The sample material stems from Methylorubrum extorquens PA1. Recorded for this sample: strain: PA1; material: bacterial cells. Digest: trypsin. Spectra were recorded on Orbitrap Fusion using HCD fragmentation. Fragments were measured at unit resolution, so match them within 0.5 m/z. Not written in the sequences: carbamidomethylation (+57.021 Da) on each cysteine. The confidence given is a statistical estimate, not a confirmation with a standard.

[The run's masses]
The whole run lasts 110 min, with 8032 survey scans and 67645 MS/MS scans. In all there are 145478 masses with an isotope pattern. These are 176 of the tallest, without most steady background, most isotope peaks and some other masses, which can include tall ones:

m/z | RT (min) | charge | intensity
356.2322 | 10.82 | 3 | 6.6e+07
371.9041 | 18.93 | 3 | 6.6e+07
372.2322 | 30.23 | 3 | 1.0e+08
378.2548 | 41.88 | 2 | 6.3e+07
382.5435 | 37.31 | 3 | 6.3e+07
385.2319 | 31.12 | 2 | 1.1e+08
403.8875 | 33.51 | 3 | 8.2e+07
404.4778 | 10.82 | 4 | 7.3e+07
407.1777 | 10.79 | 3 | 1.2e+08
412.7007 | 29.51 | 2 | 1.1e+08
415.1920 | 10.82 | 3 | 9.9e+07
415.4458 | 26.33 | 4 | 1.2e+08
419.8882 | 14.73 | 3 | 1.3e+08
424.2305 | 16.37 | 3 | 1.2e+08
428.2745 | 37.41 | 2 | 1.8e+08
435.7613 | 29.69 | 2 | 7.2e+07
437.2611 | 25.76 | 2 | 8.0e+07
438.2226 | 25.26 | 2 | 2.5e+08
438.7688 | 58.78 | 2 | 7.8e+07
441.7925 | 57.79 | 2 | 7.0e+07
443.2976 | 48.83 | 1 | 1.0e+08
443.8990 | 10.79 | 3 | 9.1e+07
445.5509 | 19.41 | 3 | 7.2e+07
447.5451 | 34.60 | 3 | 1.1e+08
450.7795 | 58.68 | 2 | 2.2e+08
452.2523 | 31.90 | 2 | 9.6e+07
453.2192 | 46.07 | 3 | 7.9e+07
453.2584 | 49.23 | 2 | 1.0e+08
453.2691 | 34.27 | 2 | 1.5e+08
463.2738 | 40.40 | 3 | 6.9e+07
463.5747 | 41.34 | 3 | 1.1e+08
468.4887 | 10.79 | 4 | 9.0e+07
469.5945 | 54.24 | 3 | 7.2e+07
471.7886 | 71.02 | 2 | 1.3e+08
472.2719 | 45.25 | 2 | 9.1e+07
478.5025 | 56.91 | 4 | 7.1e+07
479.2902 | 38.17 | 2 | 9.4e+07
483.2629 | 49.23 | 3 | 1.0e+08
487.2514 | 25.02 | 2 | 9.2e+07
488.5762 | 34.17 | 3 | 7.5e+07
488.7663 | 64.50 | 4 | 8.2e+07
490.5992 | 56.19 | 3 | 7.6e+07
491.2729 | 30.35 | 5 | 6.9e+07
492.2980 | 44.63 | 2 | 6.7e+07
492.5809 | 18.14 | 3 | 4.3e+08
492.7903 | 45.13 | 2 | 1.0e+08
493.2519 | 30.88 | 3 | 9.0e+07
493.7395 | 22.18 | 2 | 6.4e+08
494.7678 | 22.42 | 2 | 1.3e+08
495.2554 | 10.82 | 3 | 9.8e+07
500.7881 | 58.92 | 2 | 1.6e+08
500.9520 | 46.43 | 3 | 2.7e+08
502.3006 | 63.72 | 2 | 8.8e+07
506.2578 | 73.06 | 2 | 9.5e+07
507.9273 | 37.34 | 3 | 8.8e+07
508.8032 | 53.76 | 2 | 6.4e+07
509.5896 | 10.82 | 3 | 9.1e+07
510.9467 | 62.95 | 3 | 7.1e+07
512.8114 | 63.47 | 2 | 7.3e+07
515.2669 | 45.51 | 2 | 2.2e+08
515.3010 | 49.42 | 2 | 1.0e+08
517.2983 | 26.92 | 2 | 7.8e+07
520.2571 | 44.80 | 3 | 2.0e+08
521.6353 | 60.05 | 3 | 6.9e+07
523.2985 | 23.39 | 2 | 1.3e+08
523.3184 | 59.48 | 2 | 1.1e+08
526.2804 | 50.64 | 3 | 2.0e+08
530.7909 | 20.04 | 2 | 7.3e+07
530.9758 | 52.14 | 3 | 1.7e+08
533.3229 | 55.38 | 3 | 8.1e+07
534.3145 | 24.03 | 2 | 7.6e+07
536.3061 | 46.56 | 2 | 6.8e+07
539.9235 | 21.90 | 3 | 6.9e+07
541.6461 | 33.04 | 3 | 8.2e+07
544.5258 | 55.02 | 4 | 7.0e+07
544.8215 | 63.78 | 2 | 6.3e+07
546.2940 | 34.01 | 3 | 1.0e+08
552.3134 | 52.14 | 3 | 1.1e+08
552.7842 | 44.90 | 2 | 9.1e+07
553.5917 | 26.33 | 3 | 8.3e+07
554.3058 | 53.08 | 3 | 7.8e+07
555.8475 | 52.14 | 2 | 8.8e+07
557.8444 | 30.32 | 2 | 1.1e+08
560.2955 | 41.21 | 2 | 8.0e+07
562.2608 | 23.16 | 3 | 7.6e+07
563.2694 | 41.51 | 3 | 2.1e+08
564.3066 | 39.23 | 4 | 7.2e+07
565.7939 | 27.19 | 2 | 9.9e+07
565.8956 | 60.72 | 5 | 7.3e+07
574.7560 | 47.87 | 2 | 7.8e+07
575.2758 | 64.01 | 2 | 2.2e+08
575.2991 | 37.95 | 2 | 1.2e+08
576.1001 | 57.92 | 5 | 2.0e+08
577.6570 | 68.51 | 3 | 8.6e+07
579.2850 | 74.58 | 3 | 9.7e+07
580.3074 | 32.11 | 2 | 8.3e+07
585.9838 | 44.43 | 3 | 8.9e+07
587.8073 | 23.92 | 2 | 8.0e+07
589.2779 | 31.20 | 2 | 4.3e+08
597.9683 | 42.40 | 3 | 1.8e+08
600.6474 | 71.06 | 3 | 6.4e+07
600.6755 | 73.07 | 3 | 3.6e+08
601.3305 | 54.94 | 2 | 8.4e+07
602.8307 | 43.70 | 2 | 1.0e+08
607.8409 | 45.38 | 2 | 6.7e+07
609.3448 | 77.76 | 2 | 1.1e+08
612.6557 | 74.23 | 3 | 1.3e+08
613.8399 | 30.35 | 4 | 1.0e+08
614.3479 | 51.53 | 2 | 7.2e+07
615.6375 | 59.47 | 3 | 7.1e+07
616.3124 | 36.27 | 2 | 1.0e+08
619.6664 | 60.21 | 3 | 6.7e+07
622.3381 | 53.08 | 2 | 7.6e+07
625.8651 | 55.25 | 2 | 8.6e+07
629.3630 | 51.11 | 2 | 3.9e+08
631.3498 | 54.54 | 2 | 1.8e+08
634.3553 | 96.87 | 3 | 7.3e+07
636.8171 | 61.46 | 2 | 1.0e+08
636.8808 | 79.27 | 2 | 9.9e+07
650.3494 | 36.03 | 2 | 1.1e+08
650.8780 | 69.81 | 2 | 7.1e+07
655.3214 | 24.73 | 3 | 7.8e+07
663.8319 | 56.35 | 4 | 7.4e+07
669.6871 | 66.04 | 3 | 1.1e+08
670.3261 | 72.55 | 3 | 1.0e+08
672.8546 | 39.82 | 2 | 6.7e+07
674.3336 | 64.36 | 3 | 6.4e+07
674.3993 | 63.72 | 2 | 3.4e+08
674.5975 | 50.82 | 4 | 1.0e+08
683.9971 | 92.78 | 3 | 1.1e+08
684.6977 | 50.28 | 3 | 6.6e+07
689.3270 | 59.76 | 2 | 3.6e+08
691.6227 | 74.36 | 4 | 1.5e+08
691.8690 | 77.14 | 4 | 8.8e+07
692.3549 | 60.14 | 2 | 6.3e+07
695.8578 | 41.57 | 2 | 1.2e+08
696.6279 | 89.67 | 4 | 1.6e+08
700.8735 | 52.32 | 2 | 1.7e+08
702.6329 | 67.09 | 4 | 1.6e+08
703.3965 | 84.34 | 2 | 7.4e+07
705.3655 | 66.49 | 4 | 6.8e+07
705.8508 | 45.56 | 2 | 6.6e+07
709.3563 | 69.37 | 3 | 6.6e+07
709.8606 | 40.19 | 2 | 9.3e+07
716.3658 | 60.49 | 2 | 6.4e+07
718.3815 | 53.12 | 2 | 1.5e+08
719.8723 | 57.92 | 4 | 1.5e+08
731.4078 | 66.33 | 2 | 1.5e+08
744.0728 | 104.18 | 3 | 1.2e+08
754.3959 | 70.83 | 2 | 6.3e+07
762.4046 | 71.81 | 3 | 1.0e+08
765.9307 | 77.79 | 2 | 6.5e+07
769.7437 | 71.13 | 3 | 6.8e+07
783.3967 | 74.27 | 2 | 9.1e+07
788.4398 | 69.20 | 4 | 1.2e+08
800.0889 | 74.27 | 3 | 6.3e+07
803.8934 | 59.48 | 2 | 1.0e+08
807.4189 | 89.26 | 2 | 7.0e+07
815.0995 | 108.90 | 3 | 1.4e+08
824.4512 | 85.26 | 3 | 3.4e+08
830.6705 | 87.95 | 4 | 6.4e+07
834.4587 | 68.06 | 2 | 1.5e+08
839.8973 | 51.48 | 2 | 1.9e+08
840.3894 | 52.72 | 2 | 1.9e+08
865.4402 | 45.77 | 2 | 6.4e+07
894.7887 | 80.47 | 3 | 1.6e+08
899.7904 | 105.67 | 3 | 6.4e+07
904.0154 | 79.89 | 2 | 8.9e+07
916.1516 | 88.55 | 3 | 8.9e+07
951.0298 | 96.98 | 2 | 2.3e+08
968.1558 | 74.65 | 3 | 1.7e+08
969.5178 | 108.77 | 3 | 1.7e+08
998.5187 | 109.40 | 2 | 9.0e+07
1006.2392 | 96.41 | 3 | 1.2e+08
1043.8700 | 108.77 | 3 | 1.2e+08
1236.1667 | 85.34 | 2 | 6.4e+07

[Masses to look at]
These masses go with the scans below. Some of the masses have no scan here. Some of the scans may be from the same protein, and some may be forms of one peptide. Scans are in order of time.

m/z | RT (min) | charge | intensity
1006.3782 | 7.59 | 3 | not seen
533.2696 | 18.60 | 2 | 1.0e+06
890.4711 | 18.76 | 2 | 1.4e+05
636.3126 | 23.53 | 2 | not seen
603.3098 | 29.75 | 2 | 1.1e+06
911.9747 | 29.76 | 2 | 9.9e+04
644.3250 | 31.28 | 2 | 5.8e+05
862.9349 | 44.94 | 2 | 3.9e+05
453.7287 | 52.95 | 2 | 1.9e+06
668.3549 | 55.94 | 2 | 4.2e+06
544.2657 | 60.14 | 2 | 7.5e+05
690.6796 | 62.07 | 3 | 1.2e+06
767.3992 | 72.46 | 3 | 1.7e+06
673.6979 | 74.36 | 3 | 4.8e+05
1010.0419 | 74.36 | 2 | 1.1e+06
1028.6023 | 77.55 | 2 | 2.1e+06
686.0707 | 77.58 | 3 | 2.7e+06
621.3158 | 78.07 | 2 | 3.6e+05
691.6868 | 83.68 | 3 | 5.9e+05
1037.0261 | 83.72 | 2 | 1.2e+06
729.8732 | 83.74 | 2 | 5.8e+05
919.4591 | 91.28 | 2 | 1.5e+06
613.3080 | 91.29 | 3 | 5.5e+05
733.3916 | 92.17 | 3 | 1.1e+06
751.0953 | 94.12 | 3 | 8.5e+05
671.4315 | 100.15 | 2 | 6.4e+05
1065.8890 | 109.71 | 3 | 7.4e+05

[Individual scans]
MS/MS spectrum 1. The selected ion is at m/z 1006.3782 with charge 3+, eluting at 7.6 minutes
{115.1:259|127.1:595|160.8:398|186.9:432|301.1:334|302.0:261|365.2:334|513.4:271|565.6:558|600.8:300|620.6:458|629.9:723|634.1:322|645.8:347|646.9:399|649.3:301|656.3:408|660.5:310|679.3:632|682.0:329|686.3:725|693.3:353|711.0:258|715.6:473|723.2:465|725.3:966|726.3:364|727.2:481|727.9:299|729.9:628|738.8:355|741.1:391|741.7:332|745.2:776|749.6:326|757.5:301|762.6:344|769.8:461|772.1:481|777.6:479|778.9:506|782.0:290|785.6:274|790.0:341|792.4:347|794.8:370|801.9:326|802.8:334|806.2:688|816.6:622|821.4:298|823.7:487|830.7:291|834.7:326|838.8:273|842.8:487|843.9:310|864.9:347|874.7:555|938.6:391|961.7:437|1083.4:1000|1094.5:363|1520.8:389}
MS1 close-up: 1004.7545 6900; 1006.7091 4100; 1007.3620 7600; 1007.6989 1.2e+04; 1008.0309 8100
Matches: no peptide assigned

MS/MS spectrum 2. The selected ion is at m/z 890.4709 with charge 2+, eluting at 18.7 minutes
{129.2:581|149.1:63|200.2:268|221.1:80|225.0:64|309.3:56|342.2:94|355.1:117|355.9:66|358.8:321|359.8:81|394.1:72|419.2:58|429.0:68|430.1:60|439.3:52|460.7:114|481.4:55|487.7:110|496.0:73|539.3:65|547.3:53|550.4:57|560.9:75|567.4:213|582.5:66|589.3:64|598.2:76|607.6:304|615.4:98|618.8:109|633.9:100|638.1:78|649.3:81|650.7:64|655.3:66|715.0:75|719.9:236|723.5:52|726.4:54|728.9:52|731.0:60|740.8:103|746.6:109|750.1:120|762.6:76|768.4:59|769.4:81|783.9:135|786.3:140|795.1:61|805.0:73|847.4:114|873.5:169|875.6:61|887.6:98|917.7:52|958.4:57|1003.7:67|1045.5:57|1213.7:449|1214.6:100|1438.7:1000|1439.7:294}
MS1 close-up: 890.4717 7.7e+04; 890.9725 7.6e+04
Matches:
1. AAAKPGAPASATPAASPSTR (prob. 0.99)
Source protein: Outer-membrane lipoprotein carrier protein LolA (KEC54_22675, A0AAX3WCF8, Methylorubrum extorquens)
Ions assigned:
  1438.7 y16
  1213.7 y13
  607.6 y13++
  1439.7 y16 iso1
  719.9 y16++
  567.4 b7
  786.3 y8
  783.9 y17++
  1214.6 y13 iso1
  633.9 y14-H2O++
  887.6 y9
  342.2 b4
  769.4 y8-NH3
  539.3 a7
  875.6 b11-H2O
  768.4 y8-H2O
  958.4 y10
  550.4 b7-NH3
  1045.5 y11
  547.3 y5
  439.3 b5

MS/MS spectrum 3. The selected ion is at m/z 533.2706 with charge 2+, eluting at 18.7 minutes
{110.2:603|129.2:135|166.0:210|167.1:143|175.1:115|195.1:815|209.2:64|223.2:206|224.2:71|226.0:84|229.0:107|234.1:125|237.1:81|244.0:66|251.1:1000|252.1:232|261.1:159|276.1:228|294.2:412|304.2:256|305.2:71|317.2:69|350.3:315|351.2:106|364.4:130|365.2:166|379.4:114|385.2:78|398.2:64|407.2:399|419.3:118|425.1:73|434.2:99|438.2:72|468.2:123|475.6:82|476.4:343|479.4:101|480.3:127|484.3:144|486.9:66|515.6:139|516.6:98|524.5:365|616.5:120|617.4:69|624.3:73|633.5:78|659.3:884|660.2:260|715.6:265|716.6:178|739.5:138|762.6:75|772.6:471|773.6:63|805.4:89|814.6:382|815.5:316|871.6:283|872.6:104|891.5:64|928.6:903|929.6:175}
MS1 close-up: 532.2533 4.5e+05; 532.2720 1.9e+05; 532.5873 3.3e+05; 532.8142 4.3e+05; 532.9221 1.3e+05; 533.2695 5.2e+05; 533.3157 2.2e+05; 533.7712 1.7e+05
Matches:
1. HGVLPEEER (prob. 0.99)
Source protein: 7,8-dihydroneopterin aldolase (folB, A0AAX3WK14, Methylorubrum extorquens)
Ions assigned:
  928.6 y8
  659.3 y5
  195.1 b2
  772.6 y6
  294.2 b3
  407.2 b4
  524.5 parent-H2O++
  871.6 y7
  660.2 y5 iso1
  304.2 y2
  276.1 b3-H2O
  929.6 y8 iso1
  175.1 y1
  872.6 y7 iso1
  633.5 b6
  762.6 b7
  317.2 b6++
  891.5 b8
  773.6 y6 iso1

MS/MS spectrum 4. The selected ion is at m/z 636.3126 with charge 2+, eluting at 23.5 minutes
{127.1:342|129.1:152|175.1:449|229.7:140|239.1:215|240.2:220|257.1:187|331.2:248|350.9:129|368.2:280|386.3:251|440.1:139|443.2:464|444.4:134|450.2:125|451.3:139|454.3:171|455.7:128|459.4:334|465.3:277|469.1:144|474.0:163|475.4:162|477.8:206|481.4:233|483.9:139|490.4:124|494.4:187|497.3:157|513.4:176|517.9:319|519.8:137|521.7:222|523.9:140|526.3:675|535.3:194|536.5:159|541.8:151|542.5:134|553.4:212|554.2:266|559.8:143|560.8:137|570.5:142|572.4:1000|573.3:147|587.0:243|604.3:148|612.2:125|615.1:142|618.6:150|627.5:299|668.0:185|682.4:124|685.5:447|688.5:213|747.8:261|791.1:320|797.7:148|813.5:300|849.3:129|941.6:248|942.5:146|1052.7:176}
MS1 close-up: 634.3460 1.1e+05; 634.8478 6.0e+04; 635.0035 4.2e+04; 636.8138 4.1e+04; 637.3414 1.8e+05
Matches:
1. AMQQQIEGRNP (prob. 0.99)
Source protein: Outer-membrane lipoprotein carrier protein LolA (KEC54_22675, A0AAX3WCF8, Methylorubrum extorquens)
Ions assigned:
  572.4 y5
  443.2 y4
  175.1 a2
  685.5 y6
  459.4 b4
  813.5 y7
  627.5 parent-H2O++
  386.3 y3
  331.2 b3
  941.6 y8
  1052.7 y9-NH3
  573.3 y5 iso1
  942.5 y8 iso1
  444.4 y4 iso1
  682.4 b6-H2O

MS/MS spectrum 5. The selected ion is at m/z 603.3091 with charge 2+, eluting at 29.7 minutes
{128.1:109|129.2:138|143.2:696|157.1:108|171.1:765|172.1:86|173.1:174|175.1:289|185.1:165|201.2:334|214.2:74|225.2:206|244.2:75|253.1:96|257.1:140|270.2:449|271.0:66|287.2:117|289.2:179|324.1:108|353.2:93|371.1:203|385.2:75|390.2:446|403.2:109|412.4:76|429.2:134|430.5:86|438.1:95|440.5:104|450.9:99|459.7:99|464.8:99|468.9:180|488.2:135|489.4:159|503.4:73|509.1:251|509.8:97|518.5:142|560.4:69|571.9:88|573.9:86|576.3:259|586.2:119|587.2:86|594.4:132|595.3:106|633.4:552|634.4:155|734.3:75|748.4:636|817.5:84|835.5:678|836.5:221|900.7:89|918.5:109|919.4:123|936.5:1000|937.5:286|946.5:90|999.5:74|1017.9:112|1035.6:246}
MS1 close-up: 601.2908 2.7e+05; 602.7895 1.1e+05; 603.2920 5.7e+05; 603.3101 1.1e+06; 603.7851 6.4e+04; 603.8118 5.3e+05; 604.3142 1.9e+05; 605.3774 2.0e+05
Matches:
1. GIVTSDGSVTGGR (prob. 0.99)
Source protein: Lipoprotein (TK0001_0497, A0A2N9AID5, Methylorubrum extorquens)
Ions assigned:
  936.5 y10
  171.1 b2
  143.2 a2
  835.5 y9
  748.4 y8
  633.4 y7
  270.2 b3
  390.2 y4
  175.1 y1
  937.5 y10 iso1
  576.3 y6
  1035.6 y11
  836.5 y9 iso1
  371.1 b4
  468.9 y10++
  289.2 y3
  489.4 y5
  634.4 y7 iso1
  518.5 y11++
  594.4 parent-H2O++
  919.4 y10-NH3
  918.5 y10-H2O
  157.1 y1-H2O
  353.2 b4-H2O
  214.2 y2-H2O

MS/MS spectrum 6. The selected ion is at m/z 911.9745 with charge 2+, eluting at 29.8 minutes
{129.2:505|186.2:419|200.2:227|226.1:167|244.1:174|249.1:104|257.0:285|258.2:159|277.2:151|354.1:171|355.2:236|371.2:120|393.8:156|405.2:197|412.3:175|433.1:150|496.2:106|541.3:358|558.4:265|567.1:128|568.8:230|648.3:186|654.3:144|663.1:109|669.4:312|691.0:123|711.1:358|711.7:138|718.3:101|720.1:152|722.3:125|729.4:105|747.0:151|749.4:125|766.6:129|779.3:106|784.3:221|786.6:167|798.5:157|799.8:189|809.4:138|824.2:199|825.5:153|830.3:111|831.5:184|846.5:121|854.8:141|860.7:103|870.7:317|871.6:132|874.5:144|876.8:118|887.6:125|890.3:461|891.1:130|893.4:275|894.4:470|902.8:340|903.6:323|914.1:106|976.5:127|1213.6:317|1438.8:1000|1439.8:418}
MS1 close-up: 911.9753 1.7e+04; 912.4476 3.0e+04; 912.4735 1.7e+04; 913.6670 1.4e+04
Matches:
1. [Carbamyl]-AAAKPGAPASATPAASPSTR (prob. 0.25)
Source protein: Outer-membrane lipoprotein carrier protein LolA (KEC54_22675, A0AAX3WCF8, Methylorubrum extorquens), if the peptide is right
Ions assigned:
  1438.8 y16
  186.2 b2
  1439.8 y16 iso1
  711.1 y16-H2O++
  902.8 parent-H2O++
  1213.6 y13
  257.0 b3
  786.6 y8
  720.1 y16++
  887.6 y9

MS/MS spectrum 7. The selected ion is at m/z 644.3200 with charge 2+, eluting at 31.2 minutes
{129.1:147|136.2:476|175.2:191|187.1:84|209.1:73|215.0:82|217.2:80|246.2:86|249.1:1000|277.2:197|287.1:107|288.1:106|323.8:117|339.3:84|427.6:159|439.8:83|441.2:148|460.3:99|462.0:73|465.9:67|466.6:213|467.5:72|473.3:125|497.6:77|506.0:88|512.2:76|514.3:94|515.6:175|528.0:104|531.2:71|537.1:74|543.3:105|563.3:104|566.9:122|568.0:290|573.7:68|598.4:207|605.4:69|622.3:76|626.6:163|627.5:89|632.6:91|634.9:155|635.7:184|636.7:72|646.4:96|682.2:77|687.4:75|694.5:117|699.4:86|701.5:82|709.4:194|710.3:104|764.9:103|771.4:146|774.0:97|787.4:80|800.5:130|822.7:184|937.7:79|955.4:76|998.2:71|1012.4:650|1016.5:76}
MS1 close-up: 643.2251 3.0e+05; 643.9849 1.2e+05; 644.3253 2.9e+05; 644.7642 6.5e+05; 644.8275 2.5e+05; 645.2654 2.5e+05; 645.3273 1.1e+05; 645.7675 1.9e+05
Matches: unassigned

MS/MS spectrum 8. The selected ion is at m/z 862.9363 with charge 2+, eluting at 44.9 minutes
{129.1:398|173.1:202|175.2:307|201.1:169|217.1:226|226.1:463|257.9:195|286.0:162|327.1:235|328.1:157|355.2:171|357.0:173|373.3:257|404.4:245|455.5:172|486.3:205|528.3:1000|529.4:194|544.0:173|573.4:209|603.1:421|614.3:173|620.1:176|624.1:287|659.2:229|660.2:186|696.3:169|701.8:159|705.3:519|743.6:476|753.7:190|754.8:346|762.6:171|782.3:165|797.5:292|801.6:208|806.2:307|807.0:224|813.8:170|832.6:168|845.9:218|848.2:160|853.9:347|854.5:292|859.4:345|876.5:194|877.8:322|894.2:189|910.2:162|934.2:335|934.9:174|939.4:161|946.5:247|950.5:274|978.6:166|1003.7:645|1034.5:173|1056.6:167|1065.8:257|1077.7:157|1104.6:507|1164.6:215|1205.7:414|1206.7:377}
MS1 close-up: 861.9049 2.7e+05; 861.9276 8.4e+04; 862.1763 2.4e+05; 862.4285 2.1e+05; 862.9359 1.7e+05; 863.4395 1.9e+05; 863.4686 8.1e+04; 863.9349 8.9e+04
Matches:
1. LSDGFTTGSSIMPQKR (prob. 0.99)
Source protein: Argininosuccinate lyase (argH, A9W714, Methylorubrum extorquens)
Ions assigned:
  528.3 y4
  1003.7 y9
  705.3 y13++
  1104.6 y10
  1205.7 y11
  1206.7 y11 iso1
  853.9 parent-H2O++
  859.4 y7
  175.2 y1
  373.3 b4
  946.5 y8
  173.1 a2
  529.4 y4 iso1
  355.2 b4-H2O
  201.1 b2

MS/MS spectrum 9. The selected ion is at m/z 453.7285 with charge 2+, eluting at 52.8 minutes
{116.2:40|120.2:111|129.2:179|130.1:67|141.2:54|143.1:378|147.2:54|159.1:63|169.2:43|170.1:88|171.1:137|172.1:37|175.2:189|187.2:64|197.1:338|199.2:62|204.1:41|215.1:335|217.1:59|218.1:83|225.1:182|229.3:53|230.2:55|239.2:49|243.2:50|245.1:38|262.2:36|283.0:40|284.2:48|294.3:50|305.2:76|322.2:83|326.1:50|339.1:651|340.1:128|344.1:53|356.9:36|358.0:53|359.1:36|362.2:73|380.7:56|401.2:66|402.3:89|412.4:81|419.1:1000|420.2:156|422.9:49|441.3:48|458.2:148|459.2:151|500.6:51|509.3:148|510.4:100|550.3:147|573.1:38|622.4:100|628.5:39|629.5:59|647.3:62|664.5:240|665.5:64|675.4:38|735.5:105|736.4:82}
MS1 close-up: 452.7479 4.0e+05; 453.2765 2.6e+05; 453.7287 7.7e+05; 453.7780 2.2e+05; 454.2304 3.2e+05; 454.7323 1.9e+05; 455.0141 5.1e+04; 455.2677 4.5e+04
Matches:
1. ELNMPFR (prob. 0.99)
Source protein: Argininosuccinate lyase (argH, A9W714, Methylorubrum extorquens)
Ions assigned:
  419.1 y3
  339.1 b3-H2O
  215.1 a2
  664.5 y5
  175.2 y1
  225.1 b2-H2O
  420.2 y3 iso1
  550.3 y4
  120.2 Imm-F
  402.3 y3-NH3
  322.2 y2
  305.2 y2-NH3
  665.5 y5 iso1
  243.2 b2

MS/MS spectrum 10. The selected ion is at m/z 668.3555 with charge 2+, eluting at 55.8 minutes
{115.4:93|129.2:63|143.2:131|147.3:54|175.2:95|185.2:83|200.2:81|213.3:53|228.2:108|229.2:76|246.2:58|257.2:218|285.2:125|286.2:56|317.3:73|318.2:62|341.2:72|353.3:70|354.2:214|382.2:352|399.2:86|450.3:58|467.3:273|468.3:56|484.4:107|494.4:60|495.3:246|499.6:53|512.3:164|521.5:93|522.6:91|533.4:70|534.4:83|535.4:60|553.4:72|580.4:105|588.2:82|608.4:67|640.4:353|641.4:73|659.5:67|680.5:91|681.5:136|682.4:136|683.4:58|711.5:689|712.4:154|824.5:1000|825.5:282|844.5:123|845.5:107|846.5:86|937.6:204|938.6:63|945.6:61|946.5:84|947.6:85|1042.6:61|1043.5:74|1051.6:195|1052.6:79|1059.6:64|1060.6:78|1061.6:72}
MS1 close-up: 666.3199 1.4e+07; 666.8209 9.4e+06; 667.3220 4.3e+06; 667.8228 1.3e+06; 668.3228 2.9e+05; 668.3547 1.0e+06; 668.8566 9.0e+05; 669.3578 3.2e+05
Matches:
1. GGGLNILASNTYR (prob. 0.99)
Source protein: CoxB-like protein (TK0001_1603, A0A2N9ALJ1, Methylorubrum extorquens)
Ions assigned:
  824.5 y7
  711.5 y6
  640.4 y5
  382.2 b5-NH3
  825.5 y7 iso1
  495.3 b6-NH3
  257.2 a4
  937.6 y8
  1051.6 y9
  512.3 b6
  712.4 y6 iso1
  285.2 b4
  484.4 a6
  175.2 y1
  399.2 b5
  1052.6 y9 iso1
  641.4 y5 iso1
  553.4 y4
  608.4 b7-NH3
  659.5 parent-H2O++
  938.6 y8 iso1
  494.4 b6-H2O

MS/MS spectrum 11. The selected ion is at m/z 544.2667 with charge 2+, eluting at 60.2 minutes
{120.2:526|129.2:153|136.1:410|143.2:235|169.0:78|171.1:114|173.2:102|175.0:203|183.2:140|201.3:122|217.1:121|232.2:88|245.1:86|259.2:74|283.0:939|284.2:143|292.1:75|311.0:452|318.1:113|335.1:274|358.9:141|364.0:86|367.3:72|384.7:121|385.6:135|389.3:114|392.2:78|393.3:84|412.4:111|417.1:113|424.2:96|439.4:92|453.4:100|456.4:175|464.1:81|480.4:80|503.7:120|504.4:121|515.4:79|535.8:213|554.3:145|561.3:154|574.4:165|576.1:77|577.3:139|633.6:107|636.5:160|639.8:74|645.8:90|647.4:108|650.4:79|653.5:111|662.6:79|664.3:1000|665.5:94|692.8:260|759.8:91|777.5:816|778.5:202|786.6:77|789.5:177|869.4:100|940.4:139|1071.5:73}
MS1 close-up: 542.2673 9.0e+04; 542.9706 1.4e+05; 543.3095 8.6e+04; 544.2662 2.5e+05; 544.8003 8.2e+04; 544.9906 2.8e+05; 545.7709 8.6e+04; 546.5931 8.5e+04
Matches:
1. FYISLECR (prob. 0.99)
Source protein: 7,8-dihydroneopterin aldolase (folB, A0AAX3WK14, Methylorubrum extorquens)
Ions assigned:
  664.3 y5
  283.0 a2
  777.5 y6
  311.0 b2
  136.1 Imm-Y
  335.1 y2
  175.0 y1
  778.5 y6 iso1
  940.4 y7
  577.3 y4
  389.3 y6++
  318.1 y2-NH3
  647.4 y5-NH3
  424.2 b3
  665.5 y5 iso1
  464.1 y3

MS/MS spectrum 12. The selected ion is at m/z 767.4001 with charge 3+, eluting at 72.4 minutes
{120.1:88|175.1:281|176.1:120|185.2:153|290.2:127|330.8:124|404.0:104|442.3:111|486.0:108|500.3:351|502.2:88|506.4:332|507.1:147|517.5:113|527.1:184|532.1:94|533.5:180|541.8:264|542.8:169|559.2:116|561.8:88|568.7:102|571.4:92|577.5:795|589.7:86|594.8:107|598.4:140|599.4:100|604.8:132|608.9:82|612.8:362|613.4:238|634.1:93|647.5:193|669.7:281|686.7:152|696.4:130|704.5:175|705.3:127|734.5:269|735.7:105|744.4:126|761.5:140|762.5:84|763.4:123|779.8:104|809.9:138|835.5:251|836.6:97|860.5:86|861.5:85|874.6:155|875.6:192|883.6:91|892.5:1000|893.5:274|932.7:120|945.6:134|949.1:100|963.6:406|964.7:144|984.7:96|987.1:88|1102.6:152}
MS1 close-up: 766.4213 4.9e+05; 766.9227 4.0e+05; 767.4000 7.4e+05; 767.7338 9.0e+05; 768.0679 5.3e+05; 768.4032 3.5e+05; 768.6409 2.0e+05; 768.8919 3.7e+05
Matches:
1. ARLNECPLGAAALAGTSFPIDR (prob. 0.99)
Source protein: Argininosuccinate lyase (argH, A9W714, Methylorubrum extorquens)
Ions assigned:
  892.5 y8
  577.5 b11++
  963.6 y9
  612.8 b12++
  500.3 y4
  506.4 b9++
  669.7 b13++
  175.1 y1
  893.5 y8 iso1
  734.5 y6
  835.5 y7
  647.5 y5
  964.7 y9 iso1
  761.5 parent-H2O+++
  945.6 y9-H2O
  290.2 y2
  744.4 b6
  735.7 y6 iso1
  836.6 y7 iso1
  120.1 Imm-F

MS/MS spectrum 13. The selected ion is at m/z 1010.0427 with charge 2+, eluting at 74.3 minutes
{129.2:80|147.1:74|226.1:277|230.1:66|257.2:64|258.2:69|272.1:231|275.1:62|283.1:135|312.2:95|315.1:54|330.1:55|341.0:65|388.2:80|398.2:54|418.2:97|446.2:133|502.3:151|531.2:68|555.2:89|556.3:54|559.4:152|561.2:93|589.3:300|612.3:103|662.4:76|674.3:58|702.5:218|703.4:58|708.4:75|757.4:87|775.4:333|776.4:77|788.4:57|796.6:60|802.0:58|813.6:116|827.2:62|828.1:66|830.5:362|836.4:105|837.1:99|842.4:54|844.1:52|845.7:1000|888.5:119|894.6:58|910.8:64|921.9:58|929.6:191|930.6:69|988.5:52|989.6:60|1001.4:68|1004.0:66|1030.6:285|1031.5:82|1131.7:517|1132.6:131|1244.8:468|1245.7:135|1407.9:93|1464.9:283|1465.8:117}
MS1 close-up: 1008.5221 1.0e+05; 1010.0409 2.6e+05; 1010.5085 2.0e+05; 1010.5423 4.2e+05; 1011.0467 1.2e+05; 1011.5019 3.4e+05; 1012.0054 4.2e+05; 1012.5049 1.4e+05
Matches:
1. ITDPQGYLTTVQLSNLQK (prob. 0.99)
Source protein: Outer-membrane lipoprotein carrier protein LolA (KEC54_22675, A0AAX3WCF8, Methylorubrum extorquens)
Ions assigned:
  845.7 y15++
  1131.7 y10
  1244.8 y11
  830.5 y7
  775.4 b7
  589.3 y5
  1030.6 y9
  1464.9 y13
  702.5 y6
  929.6 y8
  502.3 y4
  1245.7 y11 iso1
  1132.6 y10 iso1
  888.5 b8
  1465.8 y13 iso1
  813.6 y7-NH3
  612.3 b6
  312.2 b3-H2O
  1407.9 y12
  555.2 b5
  757.4 b7-H2O
  1031.5 y9 iso1
  129.2 y1-H2O
  388.2 y3
  776.4 b7 iso1
  147.1 y1
  930.6 y8 iso1
  258.2 y2-NH3
  257.2 y2-H2O
  275.1 y2
  989.6 b9
  703.4 y6 iso1
  330.1 b3

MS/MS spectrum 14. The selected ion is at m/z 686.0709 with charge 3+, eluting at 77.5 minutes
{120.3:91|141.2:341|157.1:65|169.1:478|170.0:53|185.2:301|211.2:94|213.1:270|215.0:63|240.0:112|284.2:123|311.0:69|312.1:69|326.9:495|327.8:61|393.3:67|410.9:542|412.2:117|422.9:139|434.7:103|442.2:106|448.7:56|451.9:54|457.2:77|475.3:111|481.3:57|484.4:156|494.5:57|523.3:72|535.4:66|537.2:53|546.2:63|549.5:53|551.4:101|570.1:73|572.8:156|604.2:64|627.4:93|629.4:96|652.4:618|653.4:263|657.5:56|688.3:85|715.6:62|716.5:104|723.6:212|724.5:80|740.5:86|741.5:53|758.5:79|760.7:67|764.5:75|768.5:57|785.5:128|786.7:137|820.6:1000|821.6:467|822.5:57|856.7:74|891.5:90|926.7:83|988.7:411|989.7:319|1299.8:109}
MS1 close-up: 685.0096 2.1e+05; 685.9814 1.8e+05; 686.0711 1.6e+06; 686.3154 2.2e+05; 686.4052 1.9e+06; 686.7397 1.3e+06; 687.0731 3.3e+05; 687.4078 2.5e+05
Matches:
1. IVAPLYTPAAAPAPAPAPLVR (prob. 0.99)
Source protein: CoxB-like protein (TK0001_1603, A0A2N9ALJ1, Methylorubrum extorquens)
Ions assigned:
  820.6 y8
  652.4 y6
  410.9 y8++
  326.9 y6++
  821.6 y8 iso1
  988.7 y10
  989.7 y10 iso1
  185.2 a2
  213.1 b2
  653.4 y6 iso1
  723.6 y7
  484.4 y4
  284.2 b3
  629.4 a6
  891.5 y9
  740.5 b7-H2O
  926.7 b9
  724.5 y7 iso1
  758.5 b7
  157.1 y1-H2O
  657.5 b6
  741.5 b7-H2O iso1

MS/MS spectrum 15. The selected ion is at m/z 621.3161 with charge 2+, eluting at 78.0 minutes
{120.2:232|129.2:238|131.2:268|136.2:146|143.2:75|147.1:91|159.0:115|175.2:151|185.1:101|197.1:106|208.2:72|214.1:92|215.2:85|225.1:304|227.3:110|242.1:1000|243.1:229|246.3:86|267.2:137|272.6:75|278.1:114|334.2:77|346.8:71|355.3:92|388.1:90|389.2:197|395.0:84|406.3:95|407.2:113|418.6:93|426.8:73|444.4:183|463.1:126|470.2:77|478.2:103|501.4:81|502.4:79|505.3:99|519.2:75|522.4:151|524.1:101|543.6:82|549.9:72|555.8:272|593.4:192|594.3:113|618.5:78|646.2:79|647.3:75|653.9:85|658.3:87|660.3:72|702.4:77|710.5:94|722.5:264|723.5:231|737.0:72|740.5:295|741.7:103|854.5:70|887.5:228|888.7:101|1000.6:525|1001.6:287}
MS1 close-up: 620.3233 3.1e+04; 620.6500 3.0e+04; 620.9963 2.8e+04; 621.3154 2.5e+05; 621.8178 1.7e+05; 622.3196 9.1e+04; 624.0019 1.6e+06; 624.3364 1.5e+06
Matches:
1. IQLFFDAEMK (prob. 0.99)
Source protein: Outer-membrane lipoprotein carrier protein LolA (KEC54_22675, A0AAX3WCF8, Methylorubrum extorquens)
Ions assigned:
  242.1 b2
  1000.6 y8
  225.1 b2-NH3
  740.5 y6
  1001.6 y8 iso1
  129.2 y1-H2O
  120.2 Imm-F
  887.5 y7
  389.2 y3-H2O
  593.4 y5
  444.4 y7++
  278.1 y2
  407.2 y3
  478.2 y4
  888.7 y7 iso1
  214.1 a2
  355.3 b3
  147.1 y1

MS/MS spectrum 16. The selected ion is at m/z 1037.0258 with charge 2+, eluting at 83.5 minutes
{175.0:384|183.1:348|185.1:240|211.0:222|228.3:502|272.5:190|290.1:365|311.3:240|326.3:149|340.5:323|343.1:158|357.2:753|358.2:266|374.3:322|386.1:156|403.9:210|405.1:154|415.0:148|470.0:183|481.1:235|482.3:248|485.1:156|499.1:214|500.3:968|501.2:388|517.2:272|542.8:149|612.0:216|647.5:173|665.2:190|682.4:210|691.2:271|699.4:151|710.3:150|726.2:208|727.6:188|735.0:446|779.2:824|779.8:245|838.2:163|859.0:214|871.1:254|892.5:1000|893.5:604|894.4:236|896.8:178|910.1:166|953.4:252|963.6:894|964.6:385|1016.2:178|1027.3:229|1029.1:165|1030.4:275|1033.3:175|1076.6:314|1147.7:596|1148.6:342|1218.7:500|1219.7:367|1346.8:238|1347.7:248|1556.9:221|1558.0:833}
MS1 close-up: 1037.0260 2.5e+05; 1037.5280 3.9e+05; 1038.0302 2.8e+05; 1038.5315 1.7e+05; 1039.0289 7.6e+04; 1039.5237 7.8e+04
Relative to scan 12, this peptide measures about 227.14 Da lighter. Recurring here: scan 12's y1, y2, y4, y5, y8 and y9. Shifted by that mass: that scan's b6 to 517.2 (b4 here).
Matches:
1. LNECPLGAAALAGTSFPIDR (prob. 0.99)
Source protein: Argininosuccinate lyase (argH, A9W714, Methylorubrum extorquens)
Ions assigned:
  892.5 y8
  500.3 y4
  963.6 y9
  779.2 y16++
  357.2 b3
  893.5 y8 iso1
  1147.7 y11
  228.3 b2
  1218.7 y12
  501.2 y4 iso1
  964.6 y9 iso1
  175.0 y1
  1219.7 y12 iso1
  290.1 y2
  1148.6 y11 iso1
  1076.6 y10
  517.2 b4
  358.2 b3 iso1
  1347.7 y14 iso1
  482.3 y4-H2O
  1346.8 y14
  211.0 b2-NH3
  1556.9 y16
  859.0 y17++
  647.5 y5
  699.4 a6
  710.3 b6-NH3

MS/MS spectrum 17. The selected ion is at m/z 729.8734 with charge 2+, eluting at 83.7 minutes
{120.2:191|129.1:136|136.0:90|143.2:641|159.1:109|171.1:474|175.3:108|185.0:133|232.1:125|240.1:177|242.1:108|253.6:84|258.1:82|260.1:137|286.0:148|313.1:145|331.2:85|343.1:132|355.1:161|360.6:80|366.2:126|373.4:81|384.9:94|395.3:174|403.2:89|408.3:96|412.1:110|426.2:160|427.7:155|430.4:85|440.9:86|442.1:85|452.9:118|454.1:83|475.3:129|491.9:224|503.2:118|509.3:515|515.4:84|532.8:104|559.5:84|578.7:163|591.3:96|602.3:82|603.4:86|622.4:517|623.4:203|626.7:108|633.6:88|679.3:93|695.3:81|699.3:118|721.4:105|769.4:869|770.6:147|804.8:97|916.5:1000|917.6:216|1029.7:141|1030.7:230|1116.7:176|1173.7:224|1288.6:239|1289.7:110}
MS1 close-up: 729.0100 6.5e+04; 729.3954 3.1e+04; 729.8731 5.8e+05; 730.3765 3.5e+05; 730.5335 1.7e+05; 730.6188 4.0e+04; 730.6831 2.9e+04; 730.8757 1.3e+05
Matches:
1. AVDGSLFFINYGR (prob. 0.99)
Source protein: Outer-membrane lipoprotein carrier protein LolA (KEC54_22675, A0AAX3WCF8, Methylorubrum extorquens)
Ions assigned:
  916.5 y7
  769.4 y6
  143.2 a2
  622.4 y5
  509.3 y4
  171.1 b2
  1288.6 y11
  1173.7 y10
  917.6 y7 iso1
  623.4 y5 iso1
  120.2 Imm-F
  1116.7 y9
  395.3 y3
  770.6 y6 iso1
  1029.7 y8
  343.1 b4
  232.1 y2
  1289.7 y11 iso1
  175.3 y1
  136.0 Imm-Y
  515.4 y8++ or a6
  258.1 a3

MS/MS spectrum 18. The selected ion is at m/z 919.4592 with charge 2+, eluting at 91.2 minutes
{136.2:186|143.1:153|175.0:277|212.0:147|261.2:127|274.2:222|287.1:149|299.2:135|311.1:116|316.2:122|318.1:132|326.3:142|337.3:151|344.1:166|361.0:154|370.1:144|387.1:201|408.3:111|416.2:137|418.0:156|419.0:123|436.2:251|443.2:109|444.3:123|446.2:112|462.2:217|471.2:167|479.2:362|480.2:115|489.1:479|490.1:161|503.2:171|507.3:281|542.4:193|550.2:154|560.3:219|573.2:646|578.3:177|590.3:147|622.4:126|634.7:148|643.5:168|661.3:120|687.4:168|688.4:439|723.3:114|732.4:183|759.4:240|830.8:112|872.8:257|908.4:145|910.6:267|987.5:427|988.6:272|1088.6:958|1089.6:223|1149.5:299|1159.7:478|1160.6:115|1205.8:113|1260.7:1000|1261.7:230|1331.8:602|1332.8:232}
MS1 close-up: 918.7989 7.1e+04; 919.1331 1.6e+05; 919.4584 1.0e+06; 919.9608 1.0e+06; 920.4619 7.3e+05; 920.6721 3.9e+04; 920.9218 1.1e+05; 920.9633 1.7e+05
Matches:
1. AAGSGYATATDLADWLVR (prob. 0.99)
Source protein: Argininosuccinate lyase (argH, A9W714, Methylorubrum extorquens)
Ions assigned:
  1260.7 y11
  1088.6 y9
  573.2 y4
  1331.8 y12
  489.1 b6-H2O
  1159.7 y10
  688.4 y5
  987.5 y8
  479.2 a6
  507.3 b6
  175.0 y1
  988.6 y8 iso1
  910.6 parent-H2O++
  759.4 y6
  1332.8 y12 iso1
  1261.7 y11 iso1
  1089.6 y9 iso1
  274.2 y2
  560.3 b7-H2O
  387.1 y3
  136.2 Imm-Y
  732.4 b9-H2O
  578.3 b7
  344.1 b5
  490.1 b6-H2O iso1
  550.2 a7
  143.1 b2
  287.1 b4
  326.3 b5-H2O
  316.2 a5
  661.3 b8-H2O
  1160.6 y10 iso1

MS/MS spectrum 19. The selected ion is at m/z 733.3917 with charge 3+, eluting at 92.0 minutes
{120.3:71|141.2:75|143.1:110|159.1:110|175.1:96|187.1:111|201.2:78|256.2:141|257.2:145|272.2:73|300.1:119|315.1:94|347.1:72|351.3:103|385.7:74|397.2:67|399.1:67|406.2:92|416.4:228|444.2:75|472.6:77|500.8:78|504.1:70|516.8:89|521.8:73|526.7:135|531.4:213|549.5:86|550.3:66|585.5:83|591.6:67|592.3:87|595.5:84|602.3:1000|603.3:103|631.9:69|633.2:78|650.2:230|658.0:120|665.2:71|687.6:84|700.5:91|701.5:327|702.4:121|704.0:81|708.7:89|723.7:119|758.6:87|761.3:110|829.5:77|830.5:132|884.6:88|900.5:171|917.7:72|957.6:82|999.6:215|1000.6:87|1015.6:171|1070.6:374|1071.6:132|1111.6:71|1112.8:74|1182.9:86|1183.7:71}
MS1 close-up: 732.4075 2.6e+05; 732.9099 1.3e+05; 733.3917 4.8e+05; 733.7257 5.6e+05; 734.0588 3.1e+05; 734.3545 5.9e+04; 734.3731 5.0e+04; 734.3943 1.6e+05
Matches:
1. LWVRDTLDALDAQVADLQR (prob. 0.99)
Source protein: Argininosuccinate lyase (argH, A9W714, Methylorubrum extorquens)
Ions assigned:
  602.3 y5
  1070.6 b9
  701.5 y6
  650.2 b11++
  416.4 y3
  999.6 b8
  531.4 y4
  900.5 y8 or y16++
  1015.6 y9
  1071.6 b9 iso1
  702.4 y6 iso1
  658.0 y12++
  300.1 b2
  159.1 Imm-W
  603.3 y5 iso1
  351.3 y6++
  175.1 y1
  884.6 b7
  1000.6 b8 iso1
  829.5 y7
  272.2 a2
  1111.6 y10-NH3
  591.6 y11-H2O++

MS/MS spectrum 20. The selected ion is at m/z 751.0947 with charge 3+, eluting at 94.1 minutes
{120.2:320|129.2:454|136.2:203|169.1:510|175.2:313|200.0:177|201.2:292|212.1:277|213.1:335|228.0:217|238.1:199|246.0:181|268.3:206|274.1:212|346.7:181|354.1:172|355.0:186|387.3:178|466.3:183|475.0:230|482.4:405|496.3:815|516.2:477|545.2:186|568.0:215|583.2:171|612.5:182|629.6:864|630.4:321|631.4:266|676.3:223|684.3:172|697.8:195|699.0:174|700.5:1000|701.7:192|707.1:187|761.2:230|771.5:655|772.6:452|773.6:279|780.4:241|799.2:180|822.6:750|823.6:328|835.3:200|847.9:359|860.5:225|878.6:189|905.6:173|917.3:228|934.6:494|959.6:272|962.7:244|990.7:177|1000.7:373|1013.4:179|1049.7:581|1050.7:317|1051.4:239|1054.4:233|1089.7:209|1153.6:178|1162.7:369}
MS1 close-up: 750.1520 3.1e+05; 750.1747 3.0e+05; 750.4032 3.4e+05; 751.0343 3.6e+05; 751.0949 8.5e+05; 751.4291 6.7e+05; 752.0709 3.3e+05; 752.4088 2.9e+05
Matches:
1. IDKPSAPIPAVLDYAAIEIVR (prob. 0.99)
Source protein: 7,8-dihydroneopterin aldolase (folB, A0AAX3WK14, Methylorubrum extorquens)
Ions assigned:
  700.5 y6
  629.6 y5
  496.3 b10++
  822.6 b8
  771.5 y7
  1049.7 y9
  934.6 y8
  516.2 y4
  1162.7 y10
  823.6 b8 iso1
  630.4 y5 iso1
  1050.7 y9 iso1
  175.2 y1
  201.2 a2
  228.0 b4++
  274.1 y2
  1089.7 b11
  136.2 Imm-Y
  701.7 y6 iso1
  612.5 b6 or y5-NH3
  387.3 y3
  990.7 b10

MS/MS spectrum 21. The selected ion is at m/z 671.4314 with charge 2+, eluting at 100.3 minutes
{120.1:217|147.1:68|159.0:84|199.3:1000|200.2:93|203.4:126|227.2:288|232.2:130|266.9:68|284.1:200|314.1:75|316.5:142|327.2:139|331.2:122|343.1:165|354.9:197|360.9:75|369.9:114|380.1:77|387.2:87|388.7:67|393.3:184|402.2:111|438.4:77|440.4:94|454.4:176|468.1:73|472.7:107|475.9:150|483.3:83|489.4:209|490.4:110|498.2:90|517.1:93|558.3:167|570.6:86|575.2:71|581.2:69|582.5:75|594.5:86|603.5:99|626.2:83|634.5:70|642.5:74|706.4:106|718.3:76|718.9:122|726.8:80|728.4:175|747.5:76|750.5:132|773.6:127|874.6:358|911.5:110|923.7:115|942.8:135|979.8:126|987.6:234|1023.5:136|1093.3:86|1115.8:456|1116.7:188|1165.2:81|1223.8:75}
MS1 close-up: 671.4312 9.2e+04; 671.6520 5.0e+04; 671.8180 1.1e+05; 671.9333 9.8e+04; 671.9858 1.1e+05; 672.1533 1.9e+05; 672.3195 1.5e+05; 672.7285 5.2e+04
Matches:
1. IIGALTGLLIVMK (prob. 0.99)
Source protein: Argininosuccinate lyase (argH, A9W714, Methylorubrum extorquens)
Ions assigned:
  199.3 a2
  1115.8 y11
  874.6 y8
  227.2 b2
  987.6 y9
  284.1 b3
  1116.7 y11 iso1
  558.3 y11++
  327.2 a4
  773.6 y7
  603.5 y5
  440.4 a5
  468.1 b5
  147.1 y1

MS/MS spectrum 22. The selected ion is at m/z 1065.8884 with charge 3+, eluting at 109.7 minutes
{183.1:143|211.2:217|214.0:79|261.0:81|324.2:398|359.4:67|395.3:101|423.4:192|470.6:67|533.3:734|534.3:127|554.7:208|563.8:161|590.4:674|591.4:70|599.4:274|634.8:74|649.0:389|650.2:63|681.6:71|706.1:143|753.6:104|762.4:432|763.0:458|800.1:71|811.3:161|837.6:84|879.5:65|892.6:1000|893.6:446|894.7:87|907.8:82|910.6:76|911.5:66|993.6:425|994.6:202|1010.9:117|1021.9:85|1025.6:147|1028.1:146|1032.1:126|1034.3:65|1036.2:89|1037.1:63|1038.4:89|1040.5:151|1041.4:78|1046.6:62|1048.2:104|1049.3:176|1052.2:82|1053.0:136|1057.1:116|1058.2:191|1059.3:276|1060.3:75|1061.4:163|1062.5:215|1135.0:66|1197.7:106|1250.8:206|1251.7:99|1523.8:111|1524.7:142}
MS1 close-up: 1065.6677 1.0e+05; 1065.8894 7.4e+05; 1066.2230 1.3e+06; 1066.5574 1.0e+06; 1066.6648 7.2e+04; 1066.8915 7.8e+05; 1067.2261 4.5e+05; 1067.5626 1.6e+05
Matches:
1. SPDGPNATAVDTAVNIPILVWATPYVPFGGR (prob. 0.90)
Source protein: CoxB-like protein (TK0001_1603, A0A2N9ALJ1, Methylorubrum extorquens)
Ions assigned:
  892.6 y8
  533.3 y5
  762.4 b16++
  993.6 y9
  649.0 b14++
  599.4 b13++
  1250.8 y11
  994.6 y9 iso1
  811.3 b9 or b17++
  1025.6 b11
  706.1 b15++
  534.3 y5 iso1
  1523.8 b16
  1197.7 b13
  753.6 b16-H2O++
  1251.7 y11 iso1
  910.6 b10
  1046.6 y10-H2O

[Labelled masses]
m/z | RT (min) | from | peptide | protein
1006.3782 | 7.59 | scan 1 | unknown | -
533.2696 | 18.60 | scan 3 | HGVLPEEER | folB
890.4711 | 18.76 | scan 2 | AAAKPGAPASATPAASPSTR | Outer-membrane lipoprotein carrier protein LolA (A0AAX3WCF8)
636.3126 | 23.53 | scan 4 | AMQQQIEGRNP | Outer-membrane lipoprotein carrier protein LolA (A0AAX3WCF8)
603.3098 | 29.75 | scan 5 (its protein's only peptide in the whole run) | GIVTSDGSVTGGR | Lipoprotein (A0A2N9AID5) (rests on one peptide)
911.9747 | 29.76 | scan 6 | [Carbamyl]-AAAKPGAPASATPAASPSTR (only a guess) | Outer-membrane lipoprotein carrier protein LolA (A0AAX3WCF8), if the peptide is right
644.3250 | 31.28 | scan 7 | unknown | -
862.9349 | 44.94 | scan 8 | LSDGFTTGSSIMPQKR | argH
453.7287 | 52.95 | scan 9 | ELNMPFR | argH
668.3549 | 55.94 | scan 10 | GGGLNILASNTYR | CoxB-like protein (A0A2N9ALJ1)
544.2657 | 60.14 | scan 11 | FYISLECR | folB
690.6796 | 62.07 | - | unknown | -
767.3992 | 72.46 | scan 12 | ARLNECPLGAAALAGTSFPIDR | argH
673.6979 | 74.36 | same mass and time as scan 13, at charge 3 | ITDPQGYLTTVQLSNLQK | Outer-membrane lipoprotein carrier protein LolA (A0AAX3WCF8)
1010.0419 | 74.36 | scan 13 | ITDPQGYLTTVQLSNLQK | Outer-membrane lipoprotein carrier protein LolA (A0AAX3WCF8)
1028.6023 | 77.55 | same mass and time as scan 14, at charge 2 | IVAPLYTPAAAPAPAPAPLVR | CoxB-like protein (A0A2N9ALJ1)
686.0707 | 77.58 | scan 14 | IVAPLYTPAAAPAPAPAPLVR | CoxB-like protein (A0A2N9ALJ1)
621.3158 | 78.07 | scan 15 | IQLFFDAEMK | Outer-membrane lipoprotein carrier protein LolA (A0AAX3WCF8)
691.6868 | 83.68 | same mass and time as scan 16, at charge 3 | LNECPLGAAALAGTSFPIDR | argH
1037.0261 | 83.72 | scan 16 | LNECPLGAAALAGTSFPIDR | argH
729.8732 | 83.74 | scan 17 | AVDGSLFFINYGR | Outer-membrane lipoprotein carrier protein LolA (A0AAX3WCF8)
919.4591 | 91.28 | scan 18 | AAGSGYATATDLADWLVR | argH
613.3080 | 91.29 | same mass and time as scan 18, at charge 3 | AAGSGYATATDLADWLVR | argH
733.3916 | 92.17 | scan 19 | LWVRDTLDALDAQVADLQR | argH
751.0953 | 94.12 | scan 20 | IDKPSAPIPAVLDYAAIEIVR | folB
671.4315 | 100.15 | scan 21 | IIGALTGLLIVMK | argH
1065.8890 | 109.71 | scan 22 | SPDGPNATAVDTAVNIPILVWATPYVPFGGR | CoxB-like protein (A0A2N9ALJ1)

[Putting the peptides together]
- Scans 2, 4, 13, 15 and 17: 5 peptides of Outer-membrane lipoprotein carrier protein LolA (KEC54_22675, A0AAX3WCF8, Methylorubrum extorquens). These scans cover residues 91-110, 252-261, 268-285, 288-300 and 305-315 of its 315 residues. Scan 6 may belong here too.
- Scans 3, 11 and 20: 3 peptides of 7,8-dihydroneopterin aldolase (folB, A0AAX3WK14, Methylorubrum extorquens). These scans cover residues 16-24, 29-36 and 98-118 of its 130 residues.
- Scans 8, 9, 12, 16, 18, 19 and 21: 7 peptides of Argininosuccinate lyase (argH, A9W714, Methylorubrum extorquens). These scans cover residues 120-138, 189-210, 270-285, 300-312 and 360-384 of its 463 residues.
- Scans 10, 14 and 22: 3 peptides of CoxB-like protein (TK0001_1603, A0A2N9ALJ1, Methylorubrum extorquens). These scans cover residues 73-103, 163-175 and 308-328 of its 330 residues.